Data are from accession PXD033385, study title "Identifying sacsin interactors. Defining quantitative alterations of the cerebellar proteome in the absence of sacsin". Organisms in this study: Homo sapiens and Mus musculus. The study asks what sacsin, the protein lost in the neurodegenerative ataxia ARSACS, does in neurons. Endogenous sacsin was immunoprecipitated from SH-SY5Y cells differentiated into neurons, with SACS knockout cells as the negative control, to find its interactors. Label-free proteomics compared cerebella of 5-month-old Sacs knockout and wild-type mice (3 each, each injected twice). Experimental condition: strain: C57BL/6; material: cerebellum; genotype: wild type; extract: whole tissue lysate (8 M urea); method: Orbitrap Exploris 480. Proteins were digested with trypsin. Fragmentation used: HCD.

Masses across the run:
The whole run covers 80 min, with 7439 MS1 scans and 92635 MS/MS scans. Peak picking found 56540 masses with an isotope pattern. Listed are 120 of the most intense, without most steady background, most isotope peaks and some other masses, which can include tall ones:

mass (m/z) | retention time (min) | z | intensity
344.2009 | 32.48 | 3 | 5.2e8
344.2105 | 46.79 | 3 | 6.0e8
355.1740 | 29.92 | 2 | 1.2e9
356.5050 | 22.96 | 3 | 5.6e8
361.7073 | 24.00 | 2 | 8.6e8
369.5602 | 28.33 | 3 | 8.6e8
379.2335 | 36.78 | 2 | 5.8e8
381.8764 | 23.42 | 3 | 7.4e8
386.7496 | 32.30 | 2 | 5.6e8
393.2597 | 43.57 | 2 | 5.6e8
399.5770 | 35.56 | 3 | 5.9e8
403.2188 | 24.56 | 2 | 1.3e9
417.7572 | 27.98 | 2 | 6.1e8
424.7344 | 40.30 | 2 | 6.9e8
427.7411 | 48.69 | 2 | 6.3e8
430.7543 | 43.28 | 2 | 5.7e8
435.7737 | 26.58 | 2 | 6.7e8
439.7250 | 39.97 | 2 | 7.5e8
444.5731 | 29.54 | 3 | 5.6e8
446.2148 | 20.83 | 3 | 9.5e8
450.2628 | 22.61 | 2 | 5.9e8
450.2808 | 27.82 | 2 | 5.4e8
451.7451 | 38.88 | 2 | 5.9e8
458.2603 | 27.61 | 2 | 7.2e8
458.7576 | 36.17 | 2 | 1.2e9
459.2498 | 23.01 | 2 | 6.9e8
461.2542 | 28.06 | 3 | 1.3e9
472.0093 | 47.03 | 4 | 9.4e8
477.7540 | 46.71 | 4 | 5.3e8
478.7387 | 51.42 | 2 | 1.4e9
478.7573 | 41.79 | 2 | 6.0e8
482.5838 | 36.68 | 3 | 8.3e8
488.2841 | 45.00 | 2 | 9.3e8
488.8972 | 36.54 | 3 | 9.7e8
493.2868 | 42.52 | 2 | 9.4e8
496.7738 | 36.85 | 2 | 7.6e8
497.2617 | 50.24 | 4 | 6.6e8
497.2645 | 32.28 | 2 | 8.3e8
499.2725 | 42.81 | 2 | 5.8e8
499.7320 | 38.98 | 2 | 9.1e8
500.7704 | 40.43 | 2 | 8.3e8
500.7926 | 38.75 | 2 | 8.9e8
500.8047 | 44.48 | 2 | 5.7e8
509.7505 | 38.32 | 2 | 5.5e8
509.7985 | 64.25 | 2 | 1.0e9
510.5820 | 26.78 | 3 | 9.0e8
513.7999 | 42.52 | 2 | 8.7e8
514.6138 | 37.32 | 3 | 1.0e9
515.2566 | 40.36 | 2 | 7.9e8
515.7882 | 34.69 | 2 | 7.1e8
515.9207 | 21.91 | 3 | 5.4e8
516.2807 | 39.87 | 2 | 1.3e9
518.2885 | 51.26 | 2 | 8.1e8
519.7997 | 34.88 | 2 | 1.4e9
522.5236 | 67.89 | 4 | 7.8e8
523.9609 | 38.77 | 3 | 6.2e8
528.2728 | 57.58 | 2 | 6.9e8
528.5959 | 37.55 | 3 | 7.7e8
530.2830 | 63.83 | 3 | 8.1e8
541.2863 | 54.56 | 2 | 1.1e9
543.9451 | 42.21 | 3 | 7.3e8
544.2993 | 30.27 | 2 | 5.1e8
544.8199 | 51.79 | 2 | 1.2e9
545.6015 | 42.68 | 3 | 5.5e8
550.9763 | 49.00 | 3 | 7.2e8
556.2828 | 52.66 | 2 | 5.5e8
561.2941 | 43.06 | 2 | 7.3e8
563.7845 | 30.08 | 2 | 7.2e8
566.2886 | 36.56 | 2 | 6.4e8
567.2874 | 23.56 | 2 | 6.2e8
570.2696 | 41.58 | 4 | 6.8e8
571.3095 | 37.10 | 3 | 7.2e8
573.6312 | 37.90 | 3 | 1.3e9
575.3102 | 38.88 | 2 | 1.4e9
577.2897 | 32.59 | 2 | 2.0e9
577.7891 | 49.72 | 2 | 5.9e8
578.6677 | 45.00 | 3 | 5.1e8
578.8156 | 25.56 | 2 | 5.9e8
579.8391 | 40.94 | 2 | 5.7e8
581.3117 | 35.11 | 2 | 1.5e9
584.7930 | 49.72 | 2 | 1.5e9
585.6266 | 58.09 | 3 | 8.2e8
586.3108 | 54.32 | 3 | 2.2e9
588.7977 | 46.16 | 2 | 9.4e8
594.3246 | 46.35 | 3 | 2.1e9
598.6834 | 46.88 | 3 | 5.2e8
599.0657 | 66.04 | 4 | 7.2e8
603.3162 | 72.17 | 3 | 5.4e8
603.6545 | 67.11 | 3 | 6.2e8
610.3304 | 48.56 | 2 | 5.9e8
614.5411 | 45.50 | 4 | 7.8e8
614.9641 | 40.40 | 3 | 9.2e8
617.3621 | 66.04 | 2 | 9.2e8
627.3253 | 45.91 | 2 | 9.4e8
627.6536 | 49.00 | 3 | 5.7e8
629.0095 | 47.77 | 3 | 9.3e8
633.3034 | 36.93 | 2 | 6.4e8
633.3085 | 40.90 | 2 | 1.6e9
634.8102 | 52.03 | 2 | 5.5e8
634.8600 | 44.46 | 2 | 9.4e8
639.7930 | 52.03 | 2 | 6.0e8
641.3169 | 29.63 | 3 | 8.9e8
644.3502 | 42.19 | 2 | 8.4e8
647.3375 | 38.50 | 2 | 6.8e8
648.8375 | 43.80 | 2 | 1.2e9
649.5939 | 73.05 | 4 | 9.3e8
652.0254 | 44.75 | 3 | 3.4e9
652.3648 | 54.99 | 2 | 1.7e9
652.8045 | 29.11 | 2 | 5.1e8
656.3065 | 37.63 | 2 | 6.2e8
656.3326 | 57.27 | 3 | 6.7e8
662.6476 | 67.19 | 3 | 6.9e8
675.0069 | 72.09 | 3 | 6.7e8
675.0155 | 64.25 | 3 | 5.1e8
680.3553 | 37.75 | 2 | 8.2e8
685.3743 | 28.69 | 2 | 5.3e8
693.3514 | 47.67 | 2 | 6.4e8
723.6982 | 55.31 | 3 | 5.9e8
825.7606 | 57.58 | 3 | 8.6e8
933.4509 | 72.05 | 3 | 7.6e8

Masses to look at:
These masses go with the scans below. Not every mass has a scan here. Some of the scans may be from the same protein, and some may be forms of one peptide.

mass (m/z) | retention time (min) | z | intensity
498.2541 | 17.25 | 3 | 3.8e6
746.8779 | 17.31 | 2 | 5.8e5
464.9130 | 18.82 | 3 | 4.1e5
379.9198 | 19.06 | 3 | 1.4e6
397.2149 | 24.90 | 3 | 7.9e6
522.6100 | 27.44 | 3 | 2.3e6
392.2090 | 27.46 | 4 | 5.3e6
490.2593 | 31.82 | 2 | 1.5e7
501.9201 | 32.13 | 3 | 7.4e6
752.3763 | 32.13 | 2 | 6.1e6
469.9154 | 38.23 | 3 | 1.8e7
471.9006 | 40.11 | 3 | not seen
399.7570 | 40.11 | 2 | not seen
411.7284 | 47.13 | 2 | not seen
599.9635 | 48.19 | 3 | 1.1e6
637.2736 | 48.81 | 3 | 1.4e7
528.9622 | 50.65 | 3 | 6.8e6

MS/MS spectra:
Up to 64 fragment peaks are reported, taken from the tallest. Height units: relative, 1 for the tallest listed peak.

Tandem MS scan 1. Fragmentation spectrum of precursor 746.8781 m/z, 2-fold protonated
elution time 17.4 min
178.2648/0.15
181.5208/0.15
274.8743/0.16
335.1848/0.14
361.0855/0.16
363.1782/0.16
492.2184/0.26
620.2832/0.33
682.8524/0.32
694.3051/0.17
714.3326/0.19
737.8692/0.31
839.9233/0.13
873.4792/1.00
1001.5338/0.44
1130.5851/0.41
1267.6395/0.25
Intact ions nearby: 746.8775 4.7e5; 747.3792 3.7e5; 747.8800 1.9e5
Best hit: AGPHEQPSATTLQR 90%
Peak identities:
873.48	y8
1001.53	y9
1130.59	y10
620.28	b6
682.85	y12²⁺
737.87	precursor-H2O²⁺
492.22	b5
1267.64	y11
363.18	b4
335.18	a4

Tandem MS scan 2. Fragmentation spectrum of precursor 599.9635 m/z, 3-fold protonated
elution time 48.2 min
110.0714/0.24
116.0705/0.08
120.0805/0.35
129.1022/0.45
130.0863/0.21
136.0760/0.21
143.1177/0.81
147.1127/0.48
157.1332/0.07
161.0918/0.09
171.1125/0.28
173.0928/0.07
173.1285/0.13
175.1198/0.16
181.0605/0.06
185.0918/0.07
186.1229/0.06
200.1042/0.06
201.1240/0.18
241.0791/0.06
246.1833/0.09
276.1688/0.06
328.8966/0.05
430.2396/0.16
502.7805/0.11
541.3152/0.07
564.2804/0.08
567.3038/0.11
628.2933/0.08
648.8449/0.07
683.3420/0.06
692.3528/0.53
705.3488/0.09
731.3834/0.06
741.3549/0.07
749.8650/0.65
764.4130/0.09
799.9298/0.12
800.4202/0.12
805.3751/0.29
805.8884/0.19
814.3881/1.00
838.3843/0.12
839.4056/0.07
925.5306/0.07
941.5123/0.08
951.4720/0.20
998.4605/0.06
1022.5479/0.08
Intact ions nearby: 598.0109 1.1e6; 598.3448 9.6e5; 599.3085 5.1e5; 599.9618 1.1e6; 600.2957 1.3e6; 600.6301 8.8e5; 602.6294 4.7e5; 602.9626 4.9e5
Best hit: GLEDSYEGRLTFPTGR 99%
Peak identities:
814.39	y14²⁺
143.12	a2
749.87	y13²⁺
692.35	y12²⁺
120.08	imm F
805.38	y14-H2O²⁺
171.11	b2
136.08	imm Y
430.24	y4
175.12	y1
502.78	y9²⁺
567.30	y10²⁺
741.35	y13-NH3²⁺
683.34	y12-H2O²⁺

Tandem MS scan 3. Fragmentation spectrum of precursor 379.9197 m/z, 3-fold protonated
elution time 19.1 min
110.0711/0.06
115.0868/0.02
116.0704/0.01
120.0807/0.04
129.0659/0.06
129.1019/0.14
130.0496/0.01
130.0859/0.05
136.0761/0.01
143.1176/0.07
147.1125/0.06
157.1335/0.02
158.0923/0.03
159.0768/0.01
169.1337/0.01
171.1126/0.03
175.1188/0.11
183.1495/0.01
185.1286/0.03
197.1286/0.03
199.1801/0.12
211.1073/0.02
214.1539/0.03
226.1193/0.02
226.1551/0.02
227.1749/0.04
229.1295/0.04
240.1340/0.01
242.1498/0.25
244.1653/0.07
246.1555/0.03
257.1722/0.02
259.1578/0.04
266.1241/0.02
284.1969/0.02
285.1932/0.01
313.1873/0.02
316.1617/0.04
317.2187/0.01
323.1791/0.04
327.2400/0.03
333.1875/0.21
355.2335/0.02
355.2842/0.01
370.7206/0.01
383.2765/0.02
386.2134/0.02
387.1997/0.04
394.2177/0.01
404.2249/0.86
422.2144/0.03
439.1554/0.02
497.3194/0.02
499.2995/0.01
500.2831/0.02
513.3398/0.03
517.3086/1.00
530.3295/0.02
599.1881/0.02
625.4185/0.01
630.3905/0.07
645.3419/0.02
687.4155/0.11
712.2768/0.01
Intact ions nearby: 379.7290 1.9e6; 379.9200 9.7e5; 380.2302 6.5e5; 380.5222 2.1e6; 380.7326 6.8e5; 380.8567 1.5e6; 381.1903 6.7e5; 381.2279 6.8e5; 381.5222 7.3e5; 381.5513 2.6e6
Best hit: RILNKPVGLK 90%
Peak identities:
129.10	y1-H2O
147.11	y1
130.09	y1-NH3
513.34	y5
257.17	y5²⁺
497.32	b4
383.28	b3
317.22	y3
355.28	a3
625.42	b5

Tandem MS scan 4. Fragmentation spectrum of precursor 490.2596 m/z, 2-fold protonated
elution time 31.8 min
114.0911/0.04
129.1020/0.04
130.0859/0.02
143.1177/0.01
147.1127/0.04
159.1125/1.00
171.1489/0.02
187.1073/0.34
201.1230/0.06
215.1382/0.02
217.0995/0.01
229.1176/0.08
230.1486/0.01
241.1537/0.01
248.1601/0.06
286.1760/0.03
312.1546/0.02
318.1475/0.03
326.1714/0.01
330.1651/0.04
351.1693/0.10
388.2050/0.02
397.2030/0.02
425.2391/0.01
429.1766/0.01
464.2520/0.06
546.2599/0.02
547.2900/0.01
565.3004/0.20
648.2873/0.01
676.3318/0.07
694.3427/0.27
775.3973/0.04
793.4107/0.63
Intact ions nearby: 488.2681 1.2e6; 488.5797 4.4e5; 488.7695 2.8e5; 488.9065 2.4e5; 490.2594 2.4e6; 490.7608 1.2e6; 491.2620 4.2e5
Best hit: SVVETLCTK 99%
Peak identities:
159.11	a2
793.41	y7
187.11	b2
694.34	y6
565.30	y5
351.17	y3
229.12	internal-VE
676.33	y6-H2O
248.16	y2
201.12	internal-VE-CO
464.25	y4
330.17	internal-VET
775.40	y7-H2O
147.11	y1
129.10	y1-H2O
286.18	b3
318.15	internal-TLC
312.15	internal-VET-H2O
388.21	y7-H2O²⁺
130.09	y1-NH3
215.14	internal-TL
217.10	internal-LC
547.29	y5-H2O
230.15	y2-H2O

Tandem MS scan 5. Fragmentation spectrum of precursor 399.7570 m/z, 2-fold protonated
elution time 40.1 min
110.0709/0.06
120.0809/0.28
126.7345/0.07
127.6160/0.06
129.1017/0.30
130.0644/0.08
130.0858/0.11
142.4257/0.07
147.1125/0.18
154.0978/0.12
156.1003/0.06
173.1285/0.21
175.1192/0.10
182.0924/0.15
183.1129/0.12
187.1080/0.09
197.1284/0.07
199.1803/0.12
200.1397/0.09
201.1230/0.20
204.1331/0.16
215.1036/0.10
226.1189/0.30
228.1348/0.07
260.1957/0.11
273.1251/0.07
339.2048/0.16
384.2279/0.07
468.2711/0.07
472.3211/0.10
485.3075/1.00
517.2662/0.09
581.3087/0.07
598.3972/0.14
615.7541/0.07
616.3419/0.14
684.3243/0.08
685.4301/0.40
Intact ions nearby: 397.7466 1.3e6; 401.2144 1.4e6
Best hit: ISIPQIK 98%
Peak identities:
485.31	y4
685.43	y6
129.10	y1-H2O
226.12	internal-PQ
173.13	a2
201.12	b2
147.11	y1
339.20	internal-IPQ
598.40	y5
183.11	b2-H2O
130.09	y1-NH3
260.20	y2

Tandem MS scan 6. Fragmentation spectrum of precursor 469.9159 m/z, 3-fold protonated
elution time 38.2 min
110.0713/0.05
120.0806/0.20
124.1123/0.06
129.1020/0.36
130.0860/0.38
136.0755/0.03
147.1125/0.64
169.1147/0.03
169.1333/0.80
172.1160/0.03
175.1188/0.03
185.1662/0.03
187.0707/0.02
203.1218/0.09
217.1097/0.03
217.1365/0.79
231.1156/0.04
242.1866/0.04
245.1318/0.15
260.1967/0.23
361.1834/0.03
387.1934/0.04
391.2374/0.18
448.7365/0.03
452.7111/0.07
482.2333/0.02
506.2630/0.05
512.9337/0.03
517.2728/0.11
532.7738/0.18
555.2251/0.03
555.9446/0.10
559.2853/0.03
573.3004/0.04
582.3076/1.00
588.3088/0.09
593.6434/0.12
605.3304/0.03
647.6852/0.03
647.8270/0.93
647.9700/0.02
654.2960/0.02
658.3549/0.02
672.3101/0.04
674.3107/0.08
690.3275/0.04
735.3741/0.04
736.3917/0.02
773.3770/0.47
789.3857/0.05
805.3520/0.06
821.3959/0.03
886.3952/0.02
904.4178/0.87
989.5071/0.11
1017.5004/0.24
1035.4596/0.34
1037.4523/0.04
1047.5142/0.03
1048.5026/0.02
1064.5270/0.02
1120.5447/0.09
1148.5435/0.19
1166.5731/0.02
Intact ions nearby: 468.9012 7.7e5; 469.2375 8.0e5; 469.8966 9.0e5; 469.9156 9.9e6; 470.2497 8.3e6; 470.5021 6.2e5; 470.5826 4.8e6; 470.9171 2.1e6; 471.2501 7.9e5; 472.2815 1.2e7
Best hit: IMVSRSEVDMLK 99%
Peak identities:
582.31	y10²⁺
647.83	y11²⁺
217.14	a2
147.11	y1
130.09	y1-NH3
129.10	y1-H2O
1017.50	b9
260.20	y2
1148.54	b10
391.24	y3
532.77	y9²⁺
245.13	b2
989.51	a9
1120.54	a10
588.31	y5-NH3
203.12	internal-MV-CO
506.26	y4
573.30	y10-H2O²⁺
231.12	internal-MV
242.19	y2-H2O
1047.51	y9-NH3
605.33	y5

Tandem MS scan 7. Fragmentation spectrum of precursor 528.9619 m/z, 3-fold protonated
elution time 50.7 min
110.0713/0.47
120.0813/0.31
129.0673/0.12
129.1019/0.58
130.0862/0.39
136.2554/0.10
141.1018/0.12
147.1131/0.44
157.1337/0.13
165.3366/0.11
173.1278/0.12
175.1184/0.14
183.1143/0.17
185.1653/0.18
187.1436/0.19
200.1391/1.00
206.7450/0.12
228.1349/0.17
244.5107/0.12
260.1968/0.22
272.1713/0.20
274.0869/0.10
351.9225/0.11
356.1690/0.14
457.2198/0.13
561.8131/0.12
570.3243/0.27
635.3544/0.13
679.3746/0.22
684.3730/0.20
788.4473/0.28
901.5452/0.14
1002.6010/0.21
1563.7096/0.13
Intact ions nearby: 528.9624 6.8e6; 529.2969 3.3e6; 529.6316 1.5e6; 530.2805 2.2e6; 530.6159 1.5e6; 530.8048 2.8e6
Best hit: NLAFHTLSQEALLK 99%
Peak identities:
200.14	a2
129.10	y1-H2O
110.07	imm H
147.11	y1
130.09	y1-NH3
120.08	imm F
788.45	y7
570.32	y10²⁺
260.20	y2
679.37	y12²⁺
1002.60	y9
187.14	y3²⁺
228.13	b2
356.17	internal-AFH
901.55	y8
635.35	y11-NH3²⁺
457.22	internal-AFHT
561.81	y10-NH3²⁺

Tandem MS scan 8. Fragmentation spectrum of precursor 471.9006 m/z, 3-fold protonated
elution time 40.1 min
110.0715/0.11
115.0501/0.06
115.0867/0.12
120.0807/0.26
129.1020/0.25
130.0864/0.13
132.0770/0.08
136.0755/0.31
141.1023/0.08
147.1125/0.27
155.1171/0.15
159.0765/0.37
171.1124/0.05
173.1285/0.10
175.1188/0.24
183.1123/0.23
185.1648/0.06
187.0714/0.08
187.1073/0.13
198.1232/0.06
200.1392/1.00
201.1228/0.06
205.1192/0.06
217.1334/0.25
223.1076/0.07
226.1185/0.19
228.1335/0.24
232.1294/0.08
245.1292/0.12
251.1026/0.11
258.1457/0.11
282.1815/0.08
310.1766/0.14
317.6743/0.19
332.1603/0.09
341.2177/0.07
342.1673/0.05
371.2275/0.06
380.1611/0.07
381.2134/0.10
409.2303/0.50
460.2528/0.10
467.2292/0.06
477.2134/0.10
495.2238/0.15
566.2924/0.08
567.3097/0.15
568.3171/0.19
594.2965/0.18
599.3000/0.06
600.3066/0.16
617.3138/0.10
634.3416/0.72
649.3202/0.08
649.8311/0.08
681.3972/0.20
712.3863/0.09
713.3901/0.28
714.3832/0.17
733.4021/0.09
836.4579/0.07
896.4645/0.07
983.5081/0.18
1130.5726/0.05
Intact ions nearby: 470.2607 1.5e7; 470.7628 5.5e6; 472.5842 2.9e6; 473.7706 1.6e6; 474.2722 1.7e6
Best hit: DAPFSYVPQPHR 99%
Peak identities:
634.34	y5
409.23	y3
159.08	a2
136.08	imm Y
120.08	imm F
175.12	y1
317.67	y5²⁺
983.51	y8
495.22	internal-PFSY
110.07	imm H
617.31	y5-NH3
332.16	internal-PFS
187.07	b2
649.83	y11²⁺
896.46	y7
205.12	y3²⁺
1130.57	y9

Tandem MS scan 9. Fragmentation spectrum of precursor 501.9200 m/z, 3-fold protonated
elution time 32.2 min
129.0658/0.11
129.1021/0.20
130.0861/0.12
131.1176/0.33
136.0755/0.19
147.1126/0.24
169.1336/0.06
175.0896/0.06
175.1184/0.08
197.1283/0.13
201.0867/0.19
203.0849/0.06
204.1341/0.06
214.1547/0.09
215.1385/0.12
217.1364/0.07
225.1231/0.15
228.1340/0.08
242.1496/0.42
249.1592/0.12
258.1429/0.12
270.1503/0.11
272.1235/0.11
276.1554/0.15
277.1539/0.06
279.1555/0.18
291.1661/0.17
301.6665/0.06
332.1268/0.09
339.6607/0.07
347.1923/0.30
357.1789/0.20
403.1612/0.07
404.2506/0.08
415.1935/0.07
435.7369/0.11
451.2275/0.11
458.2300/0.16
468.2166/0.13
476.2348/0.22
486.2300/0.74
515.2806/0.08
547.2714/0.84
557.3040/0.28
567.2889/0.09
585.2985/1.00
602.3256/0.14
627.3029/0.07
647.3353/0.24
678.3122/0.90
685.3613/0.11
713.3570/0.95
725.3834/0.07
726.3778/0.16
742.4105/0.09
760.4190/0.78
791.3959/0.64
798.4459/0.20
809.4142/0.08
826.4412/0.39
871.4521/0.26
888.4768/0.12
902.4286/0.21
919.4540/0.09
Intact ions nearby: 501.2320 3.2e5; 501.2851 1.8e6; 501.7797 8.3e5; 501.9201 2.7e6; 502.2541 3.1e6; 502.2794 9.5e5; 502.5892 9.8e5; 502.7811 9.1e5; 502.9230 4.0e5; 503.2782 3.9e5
Best hit: EREAVQLMAEAEK 99%
Peak identities:
585.30	b5
713.36	b6
678.31	y6
547.27	y5
486.23	b4
791.40	y7
826.44	b7
347.19	y3
557.30	a5
147.11	y1
476.23	y4
902.43	y8-NH3
129.10	y1-H2O
357.18	b6²⁺
798.45	a7
201.09	internal-EA
276.16	y2
468.22	b4-H2O
258.14	y2-H2O
130.09	y1-NH3
685.36	a6
272.12	internal-AEA
451.23	y8-H2O²⁺
332.13	internal-MAE
567.29	b5-H2O
919.45	y8
809.41	b7-NH3
228.13	internal-VQ
415.19	b3
403.16	internal-MAEA
339.66	y6²⁺
203.08	internal-MA
175.09	internal-MA-CO
Probably mixed in: LQINELSGK [z=2] - y2 204.13, b2 242.15, y3 291.17, y4 404.25, y6 647.34, y7 760.42, y8 888.48

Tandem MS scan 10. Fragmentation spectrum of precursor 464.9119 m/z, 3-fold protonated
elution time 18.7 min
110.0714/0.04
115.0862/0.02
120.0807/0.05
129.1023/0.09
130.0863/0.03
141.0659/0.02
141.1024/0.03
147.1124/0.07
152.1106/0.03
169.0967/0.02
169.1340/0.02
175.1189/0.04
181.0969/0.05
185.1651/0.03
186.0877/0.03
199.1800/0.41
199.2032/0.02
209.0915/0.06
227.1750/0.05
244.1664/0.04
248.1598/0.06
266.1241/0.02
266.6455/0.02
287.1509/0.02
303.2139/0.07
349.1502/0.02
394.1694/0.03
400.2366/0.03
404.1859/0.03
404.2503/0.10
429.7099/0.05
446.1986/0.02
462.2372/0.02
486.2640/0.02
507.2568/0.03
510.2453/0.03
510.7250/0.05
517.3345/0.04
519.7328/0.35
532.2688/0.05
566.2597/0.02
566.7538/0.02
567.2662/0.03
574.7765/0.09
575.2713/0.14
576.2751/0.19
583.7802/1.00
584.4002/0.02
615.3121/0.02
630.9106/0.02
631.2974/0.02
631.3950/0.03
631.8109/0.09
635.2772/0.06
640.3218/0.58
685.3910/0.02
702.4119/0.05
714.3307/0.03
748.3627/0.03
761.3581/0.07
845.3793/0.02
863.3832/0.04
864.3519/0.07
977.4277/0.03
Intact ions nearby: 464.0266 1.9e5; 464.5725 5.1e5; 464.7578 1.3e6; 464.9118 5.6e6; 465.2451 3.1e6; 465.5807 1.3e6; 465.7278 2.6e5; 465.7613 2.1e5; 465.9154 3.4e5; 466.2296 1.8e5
Best hit: LIFRESDNDRK 99%
Peak identities:
583.78	y9²⁺
640.32	y10²⁺
199.18	a2
575.27	y9-NH3²⁺
631.81	y10-NH3²⁺
574.78	y9-H2O²⁺
129.10	y1-H2O
303.21	y2
147.11	y1
227.18	b2
120.08	imm F
863.38	y7
130.09	y1-NH3
152.11	y2²⁺
510.25	y8²⁺
266.65	y4²⁺
845.38	y7-H2O

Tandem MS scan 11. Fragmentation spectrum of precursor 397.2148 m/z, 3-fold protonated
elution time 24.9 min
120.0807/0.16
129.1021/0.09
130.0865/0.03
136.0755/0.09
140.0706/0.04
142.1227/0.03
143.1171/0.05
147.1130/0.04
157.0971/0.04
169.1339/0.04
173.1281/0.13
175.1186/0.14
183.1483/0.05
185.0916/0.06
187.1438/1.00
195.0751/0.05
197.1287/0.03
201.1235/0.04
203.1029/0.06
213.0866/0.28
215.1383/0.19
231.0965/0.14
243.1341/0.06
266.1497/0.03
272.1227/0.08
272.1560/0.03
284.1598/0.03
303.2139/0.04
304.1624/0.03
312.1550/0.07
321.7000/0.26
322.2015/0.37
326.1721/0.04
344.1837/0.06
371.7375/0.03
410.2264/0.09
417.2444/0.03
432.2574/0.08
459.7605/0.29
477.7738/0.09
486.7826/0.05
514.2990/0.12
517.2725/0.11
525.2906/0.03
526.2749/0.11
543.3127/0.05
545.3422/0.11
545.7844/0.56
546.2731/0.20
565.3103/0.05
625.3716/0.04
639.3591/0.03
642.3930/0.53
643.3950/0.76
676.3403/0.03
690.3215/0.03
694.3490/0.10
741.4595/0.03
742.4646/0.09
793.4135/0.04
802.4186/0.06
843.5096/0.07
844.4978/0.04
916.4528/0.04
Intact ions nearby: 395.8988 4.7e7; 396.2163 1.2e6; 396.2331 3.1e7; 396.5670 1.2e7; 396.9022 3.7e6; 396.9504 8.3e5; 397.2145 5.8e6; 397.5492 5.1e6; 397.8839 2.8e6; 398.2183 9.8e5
Best hit: VGDVYIPRDR 99%
Peak identities:
545.78	y9²⁺
459.76	y7²⁺
175.12	y1
517.27	y8²⁺
526.27	y4-NH3
129.10	a2
136.08	imm Y
410.23	y6²⁺
272.12	b3
802.42	y6-NH3
157.10	b2
639.36	y5-NH3
272.16	y4²⁺
525.29	y4-H2O
Probably mixed in: TLETVPLERK [z=3] - y1 147.11, b2 215.14, y2 303.21, b3 344.18, y3 432.26, y4 545.34, y5 642.39, y6 741.46

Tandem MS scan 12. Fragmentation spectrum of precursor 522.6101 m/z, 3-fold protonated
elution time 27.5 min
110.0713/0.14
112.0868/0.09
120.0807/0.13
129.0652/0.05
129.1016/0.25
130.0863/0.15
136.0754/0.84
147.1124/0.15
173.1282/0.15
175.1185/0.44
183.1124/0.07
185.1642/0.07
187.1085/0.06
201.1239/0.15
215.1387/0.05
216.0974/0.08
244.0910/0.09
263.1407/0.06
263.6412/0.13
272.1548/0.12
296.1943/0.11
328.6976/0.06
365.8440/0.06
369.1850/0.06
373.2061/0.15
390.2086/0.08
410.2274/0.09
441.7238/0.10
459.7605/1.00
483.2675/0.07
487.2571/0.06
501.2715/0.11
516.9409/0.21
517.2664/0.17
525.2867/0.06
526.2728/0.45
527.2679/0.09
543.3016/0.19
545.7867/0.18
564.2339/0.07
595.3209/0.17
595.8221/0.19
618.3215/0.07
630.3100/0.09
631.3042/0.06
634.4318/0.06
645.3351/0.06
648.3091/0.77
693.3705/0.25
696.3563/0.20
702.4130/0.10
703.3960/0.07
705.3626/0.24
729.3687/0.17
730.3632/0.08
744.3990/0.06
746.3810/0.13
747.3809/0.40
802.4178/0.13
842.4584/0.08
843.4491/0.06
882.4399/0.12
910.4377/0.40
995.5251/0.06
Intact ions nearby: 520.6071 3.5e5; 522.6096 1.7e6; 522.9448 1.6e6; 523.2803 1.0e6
Relative to scan 11, this peptide measures about 376.19 Da heavier. Shared peaks include that scan's y1, y4²⁺, y6²⁺, y7²⁺, y8²⁺ and y9²⁺. Shifted by that mass: scan 11's b3 to 648.31 (b6 here).
Best hit: YGRVGDVYIPRDR 99%
Peak identities:
459.76	y7²⁺
136.08	imm Y
648.31	b6
526.27	y4-NH3
175.12	y1
910.44	b8
747.38	b7
693.37	y12-NH3²⁺
516.94	precursor-NH3³⁺
696.36	b12²⁺
595.82	y10²⁺ M+1
543.30	y4
545.79	y9²⁺
595.32	y10²⁺
517.27	y8²⁺
729.37	b7-H2O
263.64	y4-NH3²⁺
802.42	y6-NH3
272.15	y4²⁺
112.09	imm R-NH3
410.23	y6²⁺
630.31	b6-H2O
730.36	b7-NH3
328.70	y5²⁺
525.29	y4-H2O
263.14	internal-VY

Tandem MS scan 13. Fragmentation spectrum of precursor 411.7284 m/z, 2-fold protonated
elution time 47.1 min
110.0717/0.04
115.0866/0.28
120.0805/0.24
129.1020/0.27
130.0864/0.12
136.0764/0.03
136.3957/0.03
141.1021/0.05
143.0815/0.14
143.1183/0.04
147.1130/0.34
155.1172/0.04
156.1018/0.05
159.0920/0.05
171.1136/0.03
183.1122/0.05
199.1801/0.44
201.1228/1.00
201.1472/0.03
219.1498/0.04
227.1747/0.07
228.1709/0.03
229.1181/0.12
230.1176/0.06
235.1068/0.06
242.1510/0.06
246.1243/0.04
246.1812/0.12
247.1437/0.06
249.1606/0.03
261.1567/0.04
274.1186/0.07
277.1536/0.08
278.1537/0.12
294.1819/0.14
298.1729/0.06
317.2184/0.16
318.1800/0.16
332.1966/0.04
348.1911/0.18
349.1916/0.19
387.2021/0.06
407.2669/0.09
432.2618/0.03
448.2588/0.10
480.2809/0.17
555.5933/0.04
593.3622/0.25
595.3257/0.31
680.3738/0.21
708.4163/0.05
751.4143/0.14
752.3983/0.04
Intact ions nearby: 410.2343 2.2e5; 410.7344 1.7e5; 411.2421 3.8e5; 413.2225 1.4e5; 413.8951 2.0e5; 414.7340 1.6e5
Best hit: AASWLFK 99%
Peak identities:
147.11	y1
115.09	a2
129.10	y1-H2O
120.08	imm F
680.37	y5
294.18	y2
751.41	y6
143.08	b2
130.09	y1-NH3
407.27	y3
277.15	y2-NH3
387.20	internal-SWL
159.09	imm W

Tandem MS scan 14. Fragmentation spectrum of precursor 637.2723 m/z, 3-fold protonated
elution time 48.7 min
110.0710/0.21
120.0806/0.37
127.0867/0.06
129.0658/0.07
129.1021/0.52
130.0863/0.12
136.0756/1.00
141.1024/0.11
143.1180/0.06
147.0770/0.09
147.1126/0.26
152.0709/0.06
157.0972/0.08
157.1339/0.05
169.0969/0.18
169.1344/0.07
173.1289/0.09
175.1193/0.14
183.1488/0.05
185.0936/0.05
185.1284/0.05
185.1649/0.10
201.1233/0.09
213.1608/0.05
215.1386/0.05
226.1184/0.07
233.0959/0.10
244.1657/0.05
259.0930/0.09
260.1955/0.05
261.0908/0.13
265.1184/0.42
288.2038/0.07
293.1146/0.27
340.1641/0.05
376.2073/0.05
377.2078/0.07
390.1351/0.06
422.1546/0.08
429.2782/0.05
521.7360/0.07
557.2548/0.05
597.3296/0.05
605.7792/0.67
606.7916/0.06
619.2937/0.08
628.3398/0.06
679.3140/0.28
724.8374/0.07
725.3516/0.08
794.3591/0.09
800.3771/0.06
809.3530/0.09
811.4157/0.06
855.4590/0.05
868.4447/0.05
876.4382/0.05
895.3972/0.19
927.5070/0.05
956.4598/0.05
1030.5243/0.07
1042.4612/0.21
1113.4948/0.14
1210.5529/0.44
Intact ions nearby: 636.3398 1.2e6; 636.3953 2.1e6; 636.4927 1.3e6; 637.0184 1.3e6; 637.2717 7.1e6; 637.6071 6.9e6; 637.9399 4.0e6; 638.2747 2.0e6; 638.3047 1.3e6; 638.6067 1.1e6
Best hit: YEEMFPAFTDSREC(+57.02)K 99%
Peak identities:
136.08	imm Y
605.78	y10²⁺
129.10	y1-H2O
1210.55	y10
265.12	a2
120.08	imm F
679.31	y5
293.11	b2
147.11	y1
1042.46	y8
895.40	y7
169.10	internal-PA
1113.49	y9
261.09	internal-EM
130.09	y1-NH3
141.10	internal-PA-CO
233.10	internal-EM-CO
259.09	internal-EE
809.35	y13²⁺
794.36	y6
422.15	b3
521.74	y8²⁺
390.14	internal-EEM
340.16	y5²⁺
557.25	y9²⁺

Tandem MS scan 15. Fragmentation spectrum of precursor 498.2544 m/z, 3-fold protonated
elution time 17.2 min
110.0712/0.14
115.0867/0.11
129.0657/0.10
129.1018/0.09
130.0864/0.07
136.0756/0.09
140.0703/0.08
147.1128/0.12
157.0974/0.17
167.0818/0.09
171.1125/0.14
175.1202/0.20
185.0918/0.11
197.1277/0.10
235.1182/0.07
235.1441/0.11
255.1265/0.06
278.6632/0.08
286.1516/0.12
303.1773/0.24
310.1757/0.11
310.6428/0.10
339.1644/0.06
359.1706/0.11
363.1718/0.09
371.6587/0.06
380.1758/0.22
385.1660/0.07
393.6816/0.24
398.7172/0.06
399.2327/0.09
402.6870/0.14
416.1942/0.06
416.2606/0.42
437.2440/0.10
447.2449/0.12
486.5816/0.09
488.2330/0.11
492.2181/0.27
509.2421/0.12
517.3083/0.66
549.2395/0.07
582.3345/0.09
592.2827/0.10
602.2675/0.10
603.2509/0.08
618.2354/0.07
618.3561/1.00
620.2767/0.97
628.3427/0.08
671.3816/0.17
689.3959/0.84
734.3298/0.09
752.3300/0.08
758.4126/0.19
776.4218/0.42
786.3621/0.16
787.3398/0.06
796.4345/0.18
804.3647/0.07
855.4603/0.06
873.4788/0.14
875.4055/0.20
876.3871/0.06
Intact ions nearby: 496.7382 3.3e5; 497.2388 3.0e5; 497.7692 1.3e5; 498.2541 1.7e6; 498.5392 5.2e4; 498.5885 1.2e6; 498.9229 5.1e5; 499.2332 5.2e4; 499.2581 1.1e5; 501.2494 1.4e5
The same neutral mass as scan 1, at another charge and at about the same time. Shared peaks include scan 1's b4, b5, b6 and y8.
Best hit: AGPHEQPSATTLQR 99%
Peak identities:
618.36	y5
620.28	b6
689.40	y6
517.31	y4
416.26	y3
776.42	y7
492.22	b5
303.18	y2
393.68	b8-H2O²⁺
175.12	y1
875.41	b9
758.41	y7-H2O
157.10	internal-PS-CO
671.38	y6-H2O
786.36	b8-H2O
873.48	y8
110.07	imm H
402.69	b8²⁺
286.15	y2-NH3
359.17	b7²⁺
185.09	internal-PS
310.64	b6²⁺
129.07	b2
437.24	y8²⁺
602.27	b6-H2O
592.28	a6
363.17	b4
167.08	internal-PS-H2O
399.23	y3-NH3
603.25	b6-NH3
235.12	internal-PH
804.36	b8
855.46	y8-H2O
787.34	b8-NH3

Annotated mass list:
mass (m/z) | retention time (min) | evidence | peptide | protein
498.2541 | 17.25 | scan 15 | AGPHEQPSATTLQR | Mtss2
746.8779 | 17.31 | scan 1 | AGPHEQPSATTLQR | Mtss2
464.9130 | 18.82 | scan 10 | LIFRESDNDRK | Inpp5a
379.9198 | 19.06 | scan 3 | RILNKPVGLK | Itch
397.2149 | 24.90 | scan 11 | VGDVYIPRDR | Srsf2
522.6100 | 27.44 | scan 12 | YGRVGDVYIPRDR | Srsf2
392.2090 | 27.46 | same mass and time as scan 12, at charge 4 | YGRVGDVYIPRDR | Srsf2
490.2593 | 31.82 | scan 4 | SVVETLCTK | Inpp5a
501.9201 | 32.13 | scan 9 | EREAVQLMAEAEK | Napb
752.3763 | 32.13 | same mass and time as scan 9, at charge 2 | EREAVQLMAEAEK | Napb
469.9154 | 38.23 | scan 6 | IMVSRSEVDMLK | Anxa2 (or a close relative)
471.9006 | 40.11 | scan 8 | DAPFSYVPQPHR | Cdh15
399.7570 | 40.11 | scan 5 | ISIPQIK | Vps13d
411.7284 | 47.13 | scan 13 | AASWLFK | Vps13d
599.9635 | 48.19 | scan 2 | GLEDSYEGRLTFPTGR | Plbd2
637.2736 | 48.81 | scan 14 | YEEMFPAFTDSREC(+57.02)K | Napb
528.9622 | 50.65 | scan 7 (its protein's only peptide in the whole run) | NLAFHTLSQEALLK | Armh3 (rests on one peptide)

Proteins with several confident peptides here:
- Scans 4 and 10: 2 peptides of Inositol polyphosphate-5-phosphatase A (Inpp5a, Q7TNC9). These scans cover residues 241-249 and 266-276 of its 412 residues.
- Scans 5 and 13: 2 peptides of Vacuolar protein sorting 13D (Vps13d, B1ART2). These scans cover residues 2669-2675 and 3992-3998 of its 4390 residues.
- Scans 9 and 14: 2 peptides of Beta-soluble NSF attachment protein (Napb, P28663). These scans cover residues 7-19 and 228-242 of its 298 residues.
- Scans 11 and 12: 2 peptides of Serine/arginine-rich splicing factor 2 (Srsf2, Q62093). These scans cover residues 37-49 of its 221 residues.